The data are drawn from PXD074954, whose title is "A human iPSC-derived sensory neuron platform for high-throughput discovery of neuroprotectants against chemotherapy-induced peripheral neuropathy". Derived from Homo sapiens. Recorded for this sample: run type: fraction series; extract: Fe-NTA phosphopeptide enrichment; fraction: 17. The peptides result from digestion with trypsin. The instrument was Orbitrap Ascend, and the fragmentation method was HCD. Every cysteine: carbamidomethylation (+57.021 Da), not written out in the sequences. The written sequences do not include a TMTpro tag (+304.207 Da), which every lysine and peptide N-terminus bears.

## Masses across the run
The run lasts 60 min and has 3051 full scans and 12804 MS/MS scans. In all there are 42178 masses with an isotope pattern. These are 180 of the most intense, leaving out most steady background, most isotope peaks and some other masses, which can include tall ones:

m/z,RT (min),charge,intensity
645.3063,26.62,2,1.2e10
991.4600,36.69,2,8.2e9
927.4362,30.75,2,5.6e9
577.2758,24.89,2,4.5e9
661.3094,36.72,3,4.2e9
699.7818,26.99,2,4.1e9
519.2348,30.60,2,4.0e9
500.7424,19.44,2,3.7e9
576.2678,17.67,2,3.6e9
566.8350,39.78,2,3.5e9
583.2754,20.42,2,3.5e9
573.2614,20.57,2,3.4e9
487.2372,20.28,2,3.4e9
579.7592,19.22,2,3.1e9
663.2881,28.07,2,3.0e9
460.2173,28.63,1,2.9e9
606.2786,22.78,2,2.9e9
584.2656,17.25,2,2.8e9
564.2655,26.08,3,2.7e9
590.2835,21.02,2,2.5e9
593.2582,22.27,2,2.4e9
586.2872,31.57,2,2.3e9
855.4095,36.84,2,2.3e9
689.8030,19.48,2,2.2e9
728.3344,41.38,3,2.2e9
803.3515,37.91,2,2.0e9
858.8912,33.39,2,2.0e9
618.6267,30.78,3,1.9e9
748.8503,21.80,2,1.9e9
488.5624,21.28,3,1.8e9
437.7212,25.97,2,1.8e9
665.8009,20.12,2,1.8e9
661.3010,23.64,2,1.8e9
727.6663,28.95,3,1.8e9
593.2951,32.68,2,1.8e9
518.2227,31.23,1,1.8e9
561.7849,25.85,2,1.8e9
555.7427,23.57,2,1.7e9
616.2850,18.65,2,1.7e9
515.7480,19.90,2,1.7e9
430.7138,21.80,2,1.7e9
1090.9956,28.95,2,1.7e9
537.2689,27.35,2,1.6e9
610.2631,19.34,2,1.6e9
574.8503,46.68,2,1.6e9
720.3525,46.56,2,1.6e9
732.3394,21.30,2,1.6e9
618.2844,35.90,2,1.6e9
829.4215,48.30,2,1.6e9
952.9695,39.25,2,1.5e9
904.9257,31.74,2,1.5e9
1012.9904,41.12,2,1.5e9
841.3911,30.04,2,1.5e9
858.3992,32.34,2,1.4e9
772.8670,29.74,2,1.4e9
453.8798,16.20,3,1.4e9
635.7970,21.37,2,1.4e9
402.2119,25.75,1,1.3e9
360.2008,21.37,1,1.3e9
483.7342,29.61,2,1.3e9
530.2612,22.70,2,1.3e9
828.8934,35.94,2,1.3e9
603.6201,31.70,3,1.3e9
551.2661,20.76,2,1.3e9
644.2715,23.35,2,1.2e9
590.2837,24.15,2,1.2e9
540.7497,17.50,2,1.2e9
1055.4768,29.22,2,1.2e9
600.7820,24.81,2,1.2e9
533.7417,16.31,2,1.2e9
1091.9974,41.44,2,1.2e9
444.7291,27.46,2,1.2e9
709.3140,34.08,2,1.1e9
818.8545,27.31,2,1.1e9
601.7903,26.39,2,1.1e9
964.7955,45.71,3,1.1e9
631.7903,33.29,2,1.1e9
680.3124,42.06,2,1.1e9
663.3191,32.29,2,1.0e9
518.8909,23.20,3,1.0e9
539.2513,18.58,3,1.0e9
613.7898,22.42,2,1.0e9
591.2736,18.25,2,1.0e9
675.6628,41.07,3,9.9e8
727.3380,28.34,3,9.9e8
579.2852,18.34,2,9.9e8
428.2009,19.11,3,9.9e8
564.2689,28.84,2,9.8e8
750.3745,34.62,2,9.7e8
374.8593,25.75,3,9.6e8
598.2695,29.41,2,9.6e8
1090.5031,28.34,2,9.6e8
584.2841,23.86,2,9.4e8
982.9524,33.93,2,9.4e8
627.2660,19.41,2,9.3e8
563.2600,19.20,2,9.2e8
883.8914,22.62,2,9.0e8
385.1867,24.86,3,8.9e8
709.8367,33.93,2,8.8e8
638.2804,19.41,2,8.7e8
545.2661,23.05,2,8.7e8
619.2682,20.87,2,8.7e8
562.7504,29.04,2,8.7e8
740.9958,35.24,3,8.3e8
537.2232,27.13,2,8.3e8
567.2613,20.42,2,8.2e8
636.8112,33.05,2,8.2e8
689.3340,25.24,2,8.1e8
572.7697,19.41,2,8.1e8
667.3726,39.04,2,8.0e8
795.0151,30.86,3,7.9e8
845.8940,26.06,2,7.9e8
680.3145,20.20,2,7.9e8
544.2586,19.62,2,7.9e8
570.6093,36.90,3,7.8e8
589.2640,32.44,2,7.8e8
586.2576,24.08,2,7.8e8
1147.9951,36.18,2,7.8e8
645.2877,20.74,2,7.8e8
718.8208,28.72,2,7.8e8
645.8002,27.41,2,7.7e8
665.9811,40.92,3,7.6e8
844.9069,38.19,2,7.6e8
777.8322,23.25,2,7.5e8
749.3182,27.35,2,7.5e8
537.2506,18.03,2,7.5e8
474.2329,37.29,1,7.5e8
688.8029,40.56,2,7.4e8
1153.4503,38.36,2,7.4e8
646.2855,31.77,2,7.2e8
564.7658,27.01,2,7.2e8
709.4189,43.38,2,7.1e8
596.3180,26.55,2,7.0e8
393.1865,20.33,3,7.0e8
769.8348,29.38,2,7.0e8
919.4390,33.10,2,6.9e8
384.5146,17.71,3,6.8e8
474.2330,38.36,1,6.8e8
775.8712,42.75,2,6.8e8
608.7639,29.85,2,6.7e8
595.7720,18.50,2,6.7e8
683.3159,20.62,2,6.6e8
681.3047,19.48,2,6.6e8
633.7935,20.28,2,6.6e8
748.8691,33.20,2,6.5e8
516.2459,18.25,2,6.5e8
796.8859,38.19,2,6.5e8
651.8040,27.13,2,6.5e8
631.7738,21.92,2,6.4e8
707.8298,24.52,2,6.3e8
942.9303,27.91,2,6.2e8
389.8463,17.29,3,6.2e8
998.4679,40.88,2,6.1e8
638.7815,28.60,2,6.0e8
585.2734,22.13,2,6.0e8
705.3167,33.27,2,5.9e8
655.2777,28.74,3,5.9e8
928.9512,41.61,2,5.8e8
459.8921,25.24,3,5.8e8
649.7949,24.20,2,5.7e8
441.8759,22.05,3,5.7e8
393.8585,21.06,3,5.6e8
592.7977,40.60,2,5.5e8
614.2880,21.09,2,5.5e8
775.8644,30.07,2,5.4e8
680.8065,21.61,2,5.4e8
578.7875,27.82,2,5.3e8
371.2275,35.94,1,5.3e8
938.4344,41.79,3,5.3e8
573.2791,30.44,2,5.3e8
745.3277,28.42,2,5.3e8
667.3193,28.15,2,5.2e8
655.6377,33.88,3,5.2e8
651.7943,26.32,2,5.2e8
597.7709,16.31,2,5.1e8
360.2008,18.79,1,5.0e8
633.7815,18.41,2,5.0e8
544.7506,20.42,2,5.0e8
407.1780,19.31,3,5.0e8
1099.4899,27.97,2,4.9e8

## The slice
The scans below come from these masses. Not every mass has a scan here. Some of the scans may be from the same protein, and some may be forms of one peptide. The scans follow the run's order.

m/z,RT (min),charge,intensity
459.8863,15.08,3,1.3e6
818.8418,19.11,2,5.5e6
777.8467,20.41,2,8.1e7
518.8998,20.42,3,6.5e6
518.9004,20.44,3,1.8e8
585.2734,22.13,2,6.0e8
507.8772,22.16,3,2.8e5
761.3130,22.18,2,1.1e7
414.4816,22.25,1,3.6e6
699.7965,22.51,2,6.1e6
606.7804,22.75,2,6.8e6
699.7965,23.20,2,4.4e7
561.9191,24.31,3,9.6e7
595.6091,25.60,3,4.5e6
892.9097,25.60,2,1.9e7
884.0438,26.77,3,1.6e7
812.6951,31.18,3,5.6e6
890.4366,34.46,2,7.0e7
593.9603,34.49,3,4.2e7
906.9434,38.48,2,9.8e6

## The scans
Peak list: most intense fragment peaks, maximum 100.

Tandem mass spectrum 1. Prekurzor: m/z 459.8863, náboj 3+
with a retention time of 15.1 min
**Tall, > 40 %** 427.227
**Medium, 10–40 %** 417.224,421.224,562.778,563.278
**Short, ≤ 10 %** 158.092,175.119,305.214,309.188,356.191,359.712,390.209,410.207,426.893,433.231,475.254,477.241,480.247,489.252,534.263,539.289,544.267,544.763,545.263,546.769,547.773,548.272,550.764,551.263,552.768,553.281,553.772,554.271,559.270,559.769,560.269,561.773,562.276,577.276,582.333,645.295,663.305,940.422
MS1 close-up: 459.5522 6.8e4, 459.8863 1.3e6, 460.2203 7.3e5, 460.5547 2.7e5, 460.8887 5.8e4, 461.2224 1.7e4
Matched peaks:
175.119  y1+
390.209  y3+
477.241  y4+
534.263  y5+
663.305  y6+
410.207  y7++
158.092  y1-NH3+
645.295  y6-H2O+
309.188  b3-H3PO4++
489.252  b7-H3PO4++
553.281  b8-H3PO4++
427.227  p-H3PO4+++
305.214  tag ion
Sequences that fit:
1. S(+79.97)SREGSSQR | 55%
2. SS(+79.97)REGSSQR | 45%
Source protein: Mitotic-spindle organizing protein 2B (MZT2B, Q6NZ67)

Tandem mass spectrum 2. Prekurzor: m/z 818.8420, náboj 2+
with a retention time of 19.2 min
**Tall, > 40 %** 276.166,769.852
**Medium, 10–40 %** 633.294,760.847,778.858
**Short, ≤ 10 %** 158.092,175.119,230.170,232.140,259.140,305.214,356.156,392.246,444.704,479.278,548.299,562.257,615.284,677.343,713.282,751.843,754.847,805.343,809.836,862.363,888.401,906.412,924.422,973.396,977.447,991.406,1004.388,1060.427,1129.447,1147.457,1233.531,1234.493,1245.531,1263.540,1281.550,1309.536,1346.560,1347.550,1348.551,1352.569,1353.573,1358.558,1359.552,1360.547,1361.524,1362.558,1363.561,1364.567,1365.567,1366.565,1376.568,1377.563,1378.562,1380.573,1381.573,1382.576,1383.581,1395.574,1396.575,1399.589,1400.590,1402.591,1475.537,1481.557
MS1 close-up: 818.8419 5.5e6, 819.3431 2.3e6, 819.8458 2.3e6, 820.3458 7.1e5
Matched peaks:
175.119  y1+
276.166  y2+
562.257  y5+
633.294  y6+
805.343  y8+
862.363  y9+
991.406  y10+
392.246  b1+
479.278  b2+
1004.388  b7+
1361.524  b11+
158.092  y1-NH3+
259.140  y2-NH3+
615.284  y6-H2O+
973.396  y10-H2O+
1060.427  y11-H3PO4+
1147.457  y12-H3PO4+
548.299  b3-H3PO4+
677.343  b4-H3PO4+
906.412  b7-H3PO4+
977.447  b8-H3PO4+
1263.540  b11-H3PO4+
769.852  p-H3PO4++
809.836  p-H2O++
305.214  tag ion
Sequences that fit:
1. SSS(+79.97)EGGDAGNDTR | 98%
Source protein: Hepatoma-derived growth factor-related protein 3 (HDGFL3, Q9Y3E1)

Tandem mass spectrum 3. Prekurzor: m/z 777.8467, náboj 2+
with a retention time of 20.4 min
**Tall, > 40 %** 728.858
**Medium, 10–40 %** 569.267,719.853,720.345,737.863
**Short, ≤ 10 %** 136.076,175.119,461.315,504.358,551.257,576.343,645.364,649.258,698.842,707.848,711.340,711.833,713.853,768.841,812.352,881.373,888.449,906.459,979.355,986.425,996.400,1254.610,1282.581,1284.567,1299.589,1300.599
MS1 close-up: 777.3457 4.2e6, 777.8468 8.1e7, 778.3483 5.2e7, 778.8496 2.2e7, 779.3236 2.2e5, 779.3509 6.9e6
Matched peaks:
175.119  y1+
569.267  y5+
812.352  y7+
979.355  y8+
461.315  b1+
576.343  b2+
986.425  b5+
551.257  y5-H2O+
881.373  y8-H3PO4+
996.400  y9-H3PO4+
645.364  b3-H3PO4+
888.449  b5-H3PO4+
728.858  p-H3PO4++
768.841  p-H2O++
136.076  imm. Y
Sequences that fit:
1. RDS(+79.97)QDGSSYR | 99%
Source protein: LIM and SH3 domain protein 1 (LASP1, Q14847)

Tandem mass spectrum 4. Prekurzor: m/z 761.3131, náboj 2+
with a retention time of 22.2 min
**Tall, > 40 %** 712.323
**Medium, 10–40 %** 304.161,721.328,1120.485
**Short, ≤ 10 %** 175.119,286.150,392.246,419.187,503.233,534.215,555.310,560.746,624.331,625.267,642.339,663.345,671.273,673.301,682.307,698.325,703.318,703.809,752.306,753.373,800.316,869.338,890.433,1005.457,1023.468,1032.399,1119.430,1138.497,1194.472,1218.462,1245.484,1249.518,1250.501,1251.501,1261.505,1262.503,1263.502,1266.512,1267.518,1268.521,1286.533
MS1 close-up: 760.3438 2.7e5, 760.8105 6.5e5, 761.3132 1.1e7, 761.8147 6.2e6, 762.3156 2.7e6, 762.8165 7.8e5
Matched peaks:
175.119  y1+
304.161  y2+
419.187  y3+
534.215  y4+
671.273  y5+
800.316  y6+
392.246  b1+
555.310  b2+
1218.462  b7+
286.150  y2-H2O+
869.338  y7-H3PO4+
1032.399  y8-H3PO4+
624.331  b3-H3PO4+
753.373  b4-H3PO4+
890.433  b5-H3PO4+
1005.457  b6-H3PO4+
503.233  b6-H3PO4++
1120.485  b7-H3PO4+
560.746  b7-H3PO4++
1249.518  b8-H3PO4+
625.267  b8-H3PO4++
712.323  p-H3PO4++
752.306  p-H2O++
Sequences that fit:
1. SYS(+79.97)EHDDER | 99%
Source protein: Nuclear RNA export factor 1 (NXF1, Q9UBU9)

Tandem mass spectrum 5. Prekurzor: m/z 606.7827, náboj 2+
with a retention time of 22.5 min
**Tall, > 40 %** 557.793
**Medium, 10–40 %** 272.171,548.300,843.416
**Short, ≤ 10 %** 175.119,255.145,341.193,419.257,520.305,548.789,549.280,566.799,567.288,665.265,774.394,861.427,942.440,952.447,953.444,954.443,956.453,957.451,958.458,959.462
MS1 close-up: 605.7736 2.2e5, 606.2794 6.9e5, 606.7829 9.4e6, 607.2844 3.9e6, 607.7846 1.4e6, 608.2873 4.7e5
Matched peaks:
175.119  y1+
272.171  y2+
665.265  y5+
419.257  b1+
548.300  b2+
774.394  b4+
255.145  y2-NH3+
341.193  y3-H3PO4+
567.288  y5-H3PO4+
843.416  b5-H3PO4+
520.305  a2+
557.793  p-H3PO4++
Sequences that fit:
1. NEPES(+79.97)PR | 99%
Source protein: Pre-mRNA-splicing factor ATP-dependent RNA helicase PRP16 (DHX38, Q92620)

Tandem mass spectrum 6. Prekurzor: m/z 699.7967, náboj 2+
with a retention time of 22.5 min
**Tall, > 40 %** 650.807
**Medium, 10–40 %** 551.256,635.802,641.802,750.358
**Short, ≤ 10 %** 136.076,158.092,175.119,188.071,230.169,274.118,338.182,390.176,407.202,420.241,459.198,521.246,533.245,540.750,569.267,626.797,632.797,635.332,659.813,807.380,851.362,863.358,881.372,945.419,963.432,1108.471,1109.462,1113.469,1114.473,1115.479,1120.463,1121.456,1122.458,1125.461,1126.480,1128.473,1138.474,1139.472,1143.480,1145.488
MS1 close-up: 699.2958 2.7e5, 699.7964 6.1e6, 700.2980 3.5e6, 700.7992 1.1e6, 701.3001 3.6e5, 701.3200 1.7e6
Matched peaks:
175.119  y1+
338.182  y2+
420.241  b1+
635.332  b3+
750.358  b4+
807.380  b5+
158.092  y1-NH3+
407.202  y3-H3PO4+
551.256  y5-H3PO4+
881.372  y8-H3PO4+
963.432  b7-H3PO4+
650.807  p-H3PO4++
136.076  imm. Y
Sequences that fit:
1. DSQDGSS(+79.97)YR | 90%
2. DSQDGS(+79.97)SYR | 10%
Source protein: LIM and SH3 domain protein 1 (LASP1, Q14847)

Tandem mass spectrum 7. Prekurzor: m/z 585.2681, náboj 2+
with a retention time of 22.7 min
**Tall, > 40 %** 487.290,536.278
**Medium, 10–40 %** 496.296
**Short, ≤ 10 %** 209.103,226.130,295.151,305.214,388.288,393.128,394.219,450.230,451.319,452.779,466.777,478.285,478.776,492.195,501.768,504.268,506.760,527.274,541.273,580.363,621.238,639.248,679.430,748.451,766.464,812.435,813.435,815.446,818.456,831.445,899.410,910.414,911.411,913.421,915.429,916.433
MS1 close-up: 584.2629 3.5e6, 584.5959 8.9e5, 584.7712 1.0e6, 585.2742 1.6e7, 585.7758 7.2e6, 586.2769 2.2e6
Matched peaks: -
Sequences that fit: no confident match

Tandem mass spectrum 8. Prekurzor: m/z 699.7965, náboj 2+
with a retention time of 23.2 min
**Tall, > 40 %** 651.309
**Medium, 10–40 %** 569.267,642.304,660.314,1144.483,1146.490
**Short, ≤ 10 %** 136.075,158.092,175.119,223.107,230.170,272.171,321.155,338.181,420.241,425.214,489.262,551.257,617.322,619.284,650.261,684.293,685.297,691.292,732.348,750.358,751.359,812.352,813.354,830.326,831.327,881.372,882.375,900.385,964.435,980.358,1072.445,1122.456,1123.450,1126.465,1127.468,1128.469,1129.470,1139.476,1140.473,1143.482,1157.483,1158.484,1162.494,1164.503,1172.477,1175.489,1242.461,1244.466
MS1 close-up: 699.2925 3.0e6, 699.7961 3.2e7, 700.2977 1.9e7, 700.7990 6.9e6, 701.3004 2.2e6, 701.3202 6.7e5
Same precursor as scan 6. A modification may sit on another residue here, which would move the fragments between the two sites. Recurring here: that scan's b1+, y1+ and y2+.
Matched peaks:
175.119  y1+
338.181  y2+
425.214  y3+
569.267  y5+
684.293  y6+
812.352  y7+
420.241  b1+
830.326  b4+
158.092  y1-NH3+
321.155  y2-NH3+
551.257  y5-H2O+
881.372  y8-H3PO4+
489.262  b2-H3PO4+
617.322  b3-H3PO4+
732.348  b4-H3PO4+
136.075  imm. Y
Sequences that fit:
1. DS(+79.97)QDGSSYR | 99%
Source protein: LIM and SH3 domain protein 1 (LASP1, Q14847)

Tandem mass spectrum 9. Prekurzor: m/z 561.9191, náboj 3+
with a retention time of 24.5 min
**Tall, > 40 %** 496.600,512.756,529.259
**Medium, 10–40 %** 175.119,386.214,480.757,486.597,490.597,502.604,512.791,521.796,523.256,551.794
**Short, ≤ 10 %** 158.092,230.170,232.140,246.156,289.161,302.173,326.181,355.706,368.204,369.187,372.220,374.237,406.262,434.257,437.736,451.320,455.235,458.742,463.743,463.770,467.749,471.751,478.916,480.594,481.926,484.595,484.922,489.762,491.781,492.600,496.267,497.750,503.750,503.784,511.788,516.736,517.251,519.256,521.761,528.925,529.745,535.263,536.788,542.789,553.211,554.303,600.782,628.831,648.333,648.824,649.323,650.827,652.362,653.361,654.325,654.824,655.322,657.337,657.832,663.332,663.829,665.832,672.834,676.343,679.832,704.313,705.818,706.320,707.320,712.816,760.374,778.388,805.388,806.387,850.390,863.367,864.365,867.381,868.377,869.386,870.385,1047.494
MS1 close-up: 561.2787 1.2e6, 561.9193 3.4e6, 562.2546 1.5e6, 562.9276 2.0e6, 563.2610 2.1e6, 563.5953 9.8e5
Matched peaks:
175.119  y1+
232.140  y2+
289.161  y3+
386.214  y4+
553.211  y5+
406.262  b1+
516.736  b6++
158.092  y1-NH3+
368.204  y4-H2O+
369.187  y4-NH3+
455.235  y5-H3PO4+
554.303  y6-H3PO4+
355.706  y7-H3PO4++
463.743  y9-H3PO4++
778.388  b5-H3PO4+
467.749  b6-H3PO4++
600.782  b8-H3PO4++
529.259  p-H3PO4+++
Sequences that fit:
1. TS(+79.97)SSERVS(+79.97)PGGR | 55%
2. TSS(+79.97)SERVS(+79.97)PGGR | 35%
Source protein: Echinoderm microtubule-associated protein-like 1 (EML1, O00423)

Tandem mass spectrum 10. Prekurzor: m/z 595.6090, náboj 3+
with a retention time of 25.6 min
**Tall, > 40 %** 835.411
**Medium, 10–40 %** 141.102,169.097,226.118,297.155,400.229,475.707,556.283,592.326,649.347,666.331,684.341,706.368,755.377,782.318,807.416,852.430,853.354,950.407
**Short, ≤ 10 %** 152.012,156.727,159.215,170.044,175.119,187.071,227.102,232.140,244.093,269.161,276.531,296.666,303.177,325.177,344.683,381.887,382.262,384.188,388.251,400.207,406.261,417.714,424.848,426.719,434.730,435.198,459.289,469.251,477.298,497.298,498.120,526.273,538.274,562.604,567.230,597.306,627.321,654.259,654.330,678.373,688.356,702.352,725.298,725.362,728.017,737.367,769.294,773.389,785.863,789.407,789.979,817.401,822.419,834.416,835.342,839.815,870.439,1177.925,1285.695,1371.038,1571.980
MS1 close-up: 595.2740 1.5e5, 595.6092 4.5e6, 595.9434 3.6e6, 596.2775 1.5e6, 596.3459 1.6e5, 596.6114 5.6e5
Matched peaks:
175.119  y1+
232.140  y2+
303.177  y3+
400.229  y4+
567.230  y5+
654.259  y6+
725.298  y7+
782.318  y8+
853.354  y9+
950.407  y10+
475.707  y10++
406.261  b1+
477.298  b2+
592.326  b3+
649.347  b4+
706.368  b5+
835.411  b6+
469.251  y5-H3PO4+
556.283  y6-H3PO4+
627.321  y7-H3PO4+
684.341  y8-H3PO4+
755.377  y9-H3PO4+
835.342  y9-H2O+
852.430  y10-H3PO4+
426.719  y10-H3PO4++
459.289  b2-H2O+
688.356  b5-H2O+
817.401  b6-H2O+
678.373  a5+
807.416  a6+
141.102  internal PA-CO
169.097  internal PA
187.071  internal AD
226.118  internal PAG
227.102  internal EP
244.093  internal ADG
297.155  internal PAGA
384.188  internal PAGAS
Sequences that fit:
1. TADGGEPAGASS(+79.97)PAGR | 99%
Source protein: Isoform 5 of Regulator of G-protein signaling 20 (RGS20, O76081-6)

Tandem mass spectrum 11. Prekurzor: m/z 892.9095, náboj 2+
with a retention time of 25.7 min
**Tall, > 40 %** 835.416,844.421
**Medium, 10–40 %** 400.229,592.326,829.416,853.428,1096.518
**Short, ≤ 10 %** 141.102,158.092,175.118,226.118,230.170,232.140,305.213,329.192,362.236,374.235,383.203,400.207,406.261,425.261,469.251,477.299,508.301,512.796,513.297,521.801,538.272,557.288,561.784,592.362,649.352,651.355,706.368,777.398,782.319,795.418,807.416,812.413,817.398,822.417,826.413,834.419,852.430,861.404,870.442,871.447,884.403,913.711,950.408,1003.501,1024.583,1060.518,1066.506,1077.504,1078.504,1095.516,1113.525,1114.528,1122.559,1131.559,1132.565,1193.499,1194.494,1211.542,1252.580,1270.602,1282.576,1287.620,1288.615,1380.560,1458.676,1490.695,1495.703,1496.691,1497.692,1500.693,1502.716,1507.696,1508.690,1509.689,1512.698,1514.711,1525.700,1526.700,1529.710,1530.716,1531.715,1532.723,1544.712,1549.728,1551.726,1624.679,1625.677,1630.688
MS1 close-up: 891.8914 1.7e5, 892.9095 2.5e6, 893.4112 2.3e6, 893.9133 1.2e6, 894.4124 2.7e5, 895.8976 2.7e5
Same neutral mass as scan 10, in a different charge state and at about the same time. Recurring here: scan 10's b4+, b5+, b6+, y1+, y2+, y4+, y8+ and y10+.
Matched peaks:
175.118  y1+
232.140  y2+
400.229  y4+
782.319  y8+
950.408  y10+
1193.499  y13+
406.261  b1+
477.299  b2+
592.326  b3+
649.352  b4+
706.368  b5+
835.416  b6+
1003.501  b8+
1060.518  b9+
1131.559  b10+
158.092  y1-NH3+
383.203  y4-NH3+
469.251  y5-H3PO4+
852.430  y10-H3PO4+
1095.516  y13-H3PO4+
817.398  b6-H2O+
1287.620  b12-H3PO4+
807.416  a6+
884.403  p-NH3++
226.118  internal PAG
305.213  tag ion
Sequences that fit:
1. TADGGEPAGASS(+79.97)PAGR | 95%
Source protein: Isoform 5 of Regulator of G-protein signaling 20 (RGS20, O76081-6)

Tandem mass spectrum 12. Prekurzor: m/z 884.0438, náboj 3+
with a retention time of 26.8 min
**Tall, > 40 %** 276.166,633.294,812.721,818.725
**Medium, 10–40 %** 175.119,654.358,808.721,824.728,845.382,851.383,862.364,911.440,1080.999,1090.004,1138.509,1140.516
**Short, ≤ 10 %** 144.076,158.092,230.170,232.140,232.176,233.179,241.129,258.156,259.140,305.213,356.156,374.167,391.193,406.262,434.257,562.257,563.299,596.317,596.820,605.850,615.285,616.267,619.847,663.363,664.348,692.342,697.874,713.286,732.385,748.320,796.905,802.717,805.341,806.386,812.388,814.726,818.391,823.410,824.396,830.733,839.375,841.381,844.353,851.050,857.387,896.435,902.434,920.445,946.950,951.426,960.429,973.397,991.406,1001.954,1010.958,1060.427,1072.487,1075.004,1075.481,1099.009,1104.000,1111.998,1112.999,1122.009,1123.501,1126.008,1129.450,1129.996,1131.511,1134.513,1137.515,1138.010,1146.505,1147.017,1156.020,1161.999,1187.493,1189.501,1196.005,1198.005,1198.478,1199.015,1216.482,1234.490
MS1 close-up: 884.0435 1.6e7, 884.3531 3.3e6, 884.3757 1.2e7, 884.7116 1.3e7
Relative to scan 2, this peptide measures about 1013.44 Da heavier. Recurring here: that scan's y1+, y2+, y5+, y6+, y8+, y9+ and y10+.
Matched peaks:
175.119  y1+
276.166  y2+
391.193  y3+
562.257  y5+
633.294  y6+
748.320  y7+
805.341  y8+
862.364  y9+
991.406  y10+
434.257  b1+
563.299  b2+
692.342  b3+
806.386  b4+
619.847  b5++
663.363  b6++
158.092  y1-NH3+
258.156  y2-H2O+
259.140  y2-NH3+
374.167  y3-NH3+
615.285  y6-H2O+
616.267  y6-NH3+
844.353  y9-H2O+
973.397  y10-H2O+
1060.427  y11-H3PO4+
654.358  b6-H2O++
697.874  b7-H3PO4++
960.429  b12-H3PO4++
406.262  a1+
664.348  a3+
851.383  p-H3PO4+++
305.213  tag ion
Sequences that fit:
1. EEENKSS(+79.97)S(+79.97)EGGDAGNDTR | 50%
2. EEENKS(+79.97)SS(+79.97)EGGDAGNDTR | 45%
Source protein: Hepatoma-derived growth factor-related protein 3 (HDGFL3, Q9Y3E1)

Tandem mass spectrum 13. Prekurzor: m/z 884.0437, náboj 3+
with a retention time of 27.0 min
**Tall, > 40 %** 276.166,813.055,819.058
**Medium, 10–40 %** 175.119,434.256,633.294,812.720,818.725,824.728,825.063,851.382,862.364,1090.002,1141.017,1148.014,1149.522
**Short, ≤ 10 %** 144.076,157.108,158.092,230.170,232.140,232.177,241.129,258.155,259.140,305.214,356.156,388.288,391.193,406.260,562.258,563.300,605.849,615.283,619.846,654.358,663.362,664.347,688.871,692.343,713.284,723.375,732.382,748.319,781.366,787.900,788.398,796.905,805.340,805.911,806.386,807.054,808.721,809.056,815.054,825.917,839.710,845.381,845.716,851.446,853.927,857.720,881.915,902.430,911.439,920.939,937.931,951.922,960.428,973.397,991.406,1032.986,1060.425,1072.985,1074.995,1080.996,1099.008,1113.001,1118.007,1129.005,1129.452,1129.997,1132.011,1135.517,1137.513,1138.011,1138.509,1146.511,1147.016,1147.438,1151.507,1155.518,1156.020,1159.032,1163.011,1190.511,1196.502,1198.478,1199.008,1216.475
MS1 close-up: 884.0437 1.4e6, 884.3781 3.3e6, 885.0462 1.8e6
Compared with scan 2, the neutral mass is about 1013.44 Da heavier. Shared peaks include that scan's y1+, y2+, y5+, y6+, y8+, y9+ and y10+.
Matched peaks:
175.119  y1+
276.166  y2+
391.193  y3+
562.258  y5+
633.294  y6+
748.319  y7+
805.340  y8+
862.364  y9+
991.406  y10+
434.256  b1+
563.300  b2+
692.343  b3+
806.386  b4+
619.846  b5++
157.108  y1-H2O+
158.092  y1-NH3+
258.155  y2-H2O+
259.140  y2-NH3+
615.283  y6-H2O+
973.397  y10-H2O+
1060.425  y11-H3PO4+
654.358  b6-H3PO4++
781.366  b8-H3PO4++
960.428  b12-H3PO4++
406.260  a1+
664.347  a3+
851.382  p-H3PO4+++
305.214  tag ion
Sequences that fit:
1. EEENKS(+79.97)SS(+79.97)EGGDAGNDTR | 50%
2. EEENKSS(+79.97)S(+79.97)EGGDAGNDTR | 35%
3. EEENKS(+79.97)S(+79.97)SEGGDAGNDTR | 10%
Source protein: Hepatoma-derived growth factor-related protein 3 (HDGFL3, Q9Y3E1)

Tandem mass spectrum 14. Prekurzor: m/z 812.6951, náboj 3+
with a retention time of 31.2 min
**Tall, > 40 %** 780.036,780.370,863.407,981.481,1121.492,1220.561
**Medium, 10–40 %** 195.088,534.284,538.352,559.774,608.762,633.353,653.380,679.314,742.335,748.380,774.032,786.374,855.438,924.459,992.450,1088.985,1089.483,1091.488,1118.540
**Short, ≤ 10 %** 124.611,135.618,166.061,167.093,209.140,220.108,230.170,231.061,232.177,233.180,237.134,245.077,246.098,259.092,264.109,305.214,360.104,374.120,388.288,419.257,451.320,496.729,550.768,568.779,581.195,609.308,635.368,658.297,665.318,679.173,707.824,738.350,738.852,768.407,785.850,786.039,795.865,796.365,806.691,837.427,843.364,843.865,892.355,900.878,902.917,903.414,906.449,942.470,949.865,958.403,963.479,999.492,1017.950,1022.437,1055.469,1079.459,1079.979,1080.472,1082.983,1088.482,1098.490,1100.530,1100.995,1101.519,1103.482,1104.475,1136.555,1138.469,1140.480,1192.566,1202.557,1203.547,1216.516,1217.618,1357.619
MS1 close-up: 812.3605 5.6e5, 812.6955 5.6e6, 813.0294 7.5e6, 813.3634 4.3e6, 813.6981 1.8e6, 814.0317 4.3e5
Matched peaks:
451.320  y1+
538.352  y2+
653.380  y3+
768.407  y4+
855.438  y5+
1022.437  y6+
1079.459  y7+
1216.516  y8+
608.762  y8++
658.297  y9++
419.257  b1+
534.284  b2+
633.353  b3+
748.380  b4+
863.407  b5+
992.450  b6+
1121.492  b7+
1220.561  b8+
1357.619  b9+
679.314  b9++
707.824  b10++
892.355  b13++
949.865  b14++
635.368  y3-H2O+
837.427  y5-H2O+
924.459  y6-H3PO4+
981.481  y7-H3PO4+
1118.540  y8-H3PO4+
559.774  y8-H3PO4++
1217.618  y9-H3PO4+
609.308  y9-H3PO4++
738.350  y11-H3PO4++
795.865  y12-H3PO4++
902.917  y14-H3PO4++
1103.482  b7-H2O+
1104.475  b7-NH3+
1202.557  b8-H2O+
742.335  b11-H3PO4++
785.850  b12-H3PO4++
843.364  b13-H3PO4++
900.878  b14-H3PO4++
1192.566  a8+
780.036  p-H3PO4+++
806.691  p-H2O+++
167.093  internal HG-CO
195.088  internal HG
209.140  internal VH-CO
231.061  internal DD
237.134  internal VH
245.077  internal DE
259.092  internal EE
360.104  internal DDE
374.120  internal DEE
305.214  tag ion
738.852  y11-H3PO4++ 13C
780.370  p-H3PO4+++ 13C
796.365  y12-H3PO4++ 13C
843.865  b13-H3PO4++ 13C
903.414  y14-H3PO4++ 13C
Sequences that fit:
1. NDVDDEEVHGS(+79.97)SDDSK | 98%
Source protein: Centromere protein C (CENPC, Q03188)

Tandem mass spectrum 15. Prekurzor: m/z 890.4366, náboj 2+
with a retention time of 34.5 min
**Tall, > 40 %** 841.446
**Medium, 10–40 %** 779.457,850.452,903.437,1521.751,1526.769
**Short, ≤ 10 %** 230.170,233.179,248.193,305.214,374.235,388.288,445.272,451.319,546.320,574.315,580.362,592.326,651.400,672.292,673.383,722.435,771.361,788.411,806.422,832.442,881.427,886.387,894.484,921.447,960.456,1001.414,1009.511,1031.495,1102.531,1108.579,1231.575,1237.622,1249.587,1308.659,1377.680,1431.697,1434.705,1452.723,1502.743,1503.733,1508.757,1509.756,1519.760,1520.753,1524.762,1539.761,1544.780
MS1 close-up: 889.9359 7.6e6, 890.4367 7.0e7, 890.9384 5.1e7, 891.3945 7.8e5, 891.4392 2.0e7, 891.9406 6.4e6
Matched peaks:
451.319  y1+
580.362  y2+
651.400  y3+
722.435  y4+
779.457  y5+
894.484  y6+
1009.511  y7+
1108.579  y8+
1237.622  y9+
1308.659  y10+
672.292  b3+
771.361  b4+
886.387  b5+
1001.414  b6+
445.272  b2-H3PO4+
574.315  b3-H3PO4+
673.383  b4-H3PO4+
788.411  b5-H3PO4+
903.437  b6-H3PO4+
960.456  b7-H3PO4+
1031.495  b8-H3PO4+
1102.531  b9-H3PO4+
1231.575  b10-H3PO4+
841.446  p-H3PO4++
881.427  p-H2O++
305.214  tag ion
Sequences that fit:
1. S(+79.97)AEVDDGAAEK | 99%
Source protein: HEAT repeat-containing protein 5A (HEATR5A, Q86XA9)

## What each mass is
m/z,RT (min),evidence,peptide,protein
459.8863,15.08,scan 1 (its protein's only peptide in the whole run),S(+79.97)SREGSSQR (site uncertain),MZT2B (rests on one peptide)
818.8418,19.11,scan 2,SSS(+79.97)EGGDAGNDTR,HDGFL3
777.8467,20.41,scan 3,RDS(+79.97)QDGSSYR,LASP1
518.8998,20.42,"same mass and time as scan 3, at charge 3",RDS(+79.97)QDGSSYR,LASP1
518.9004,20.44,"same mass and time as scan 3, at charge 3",RDS(+79.97)QDGSSYR,LASP1
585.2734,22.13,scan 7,unknown,-
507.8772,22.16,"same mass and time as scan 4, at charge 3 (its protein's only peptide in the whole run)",SYS(+79.97)EHDDER,NXF1 (rests on one peptide)
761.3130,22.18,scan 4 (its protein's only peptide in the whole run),SYS(+79.97)EHDDER,NXF1 (rests on one peptide)
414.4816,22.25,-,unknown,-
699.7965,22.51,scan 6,DSQDGSS(+79.97)YR (site uncertain),LASP1
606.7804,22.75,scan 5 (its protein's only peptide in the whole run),NEPES(+79.97)PR,DHX38 (rests on one peptide)
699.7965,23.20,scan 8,DS(+79.97)QDGSSYR,LASP1
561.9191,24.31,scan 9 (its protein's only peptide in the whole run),TS(+79.97)SSERVS(+79.97)PGGR (site uncertain),EML1 (rests on one peptide)
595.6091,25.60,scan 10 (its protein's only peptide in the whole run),TADGGEPAGASS(+79.97)PAGR,RGS20 (rests on one peptide)
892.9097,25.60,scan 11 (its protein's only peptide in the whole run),TADGGEPAGASS(+79.97)PAGR,RGS20 (rests on one peptide)
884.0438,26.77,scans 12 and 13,EEENKSS(+79.97)S(+79.97)EGGDAGNDTR (site uncertain),HDGFL3
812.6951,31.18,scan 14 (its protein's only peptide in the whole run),NDVDDEEVHGS(+79.97)SDDSK,CENPC (rests on one peptide)
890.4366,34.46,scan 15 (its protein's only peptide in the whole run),S(+79.97)AEVDDGAAEK,HEATR5A (rests on one peptide)
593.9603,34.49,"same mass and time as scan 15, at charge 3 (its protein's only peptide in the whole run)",S(+79.97)AEVDDGAAEK,HEATR5A (rests on one peptide)
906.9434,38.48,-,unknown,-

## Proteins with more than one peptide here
- Scans 2, 12 and 13: 2 peptides of Hepatoma-derived growth factor-related protein 3 (HDGFL3, Q9Y3E1). These scans cover residues 173-190 of its 203 residues.
- Scans 3, 6 and 8: 2 peptides of LIM and SH3 domain protein 1 (LASP1, Q14847). These scans cover residues 144-153 of its 261 residues.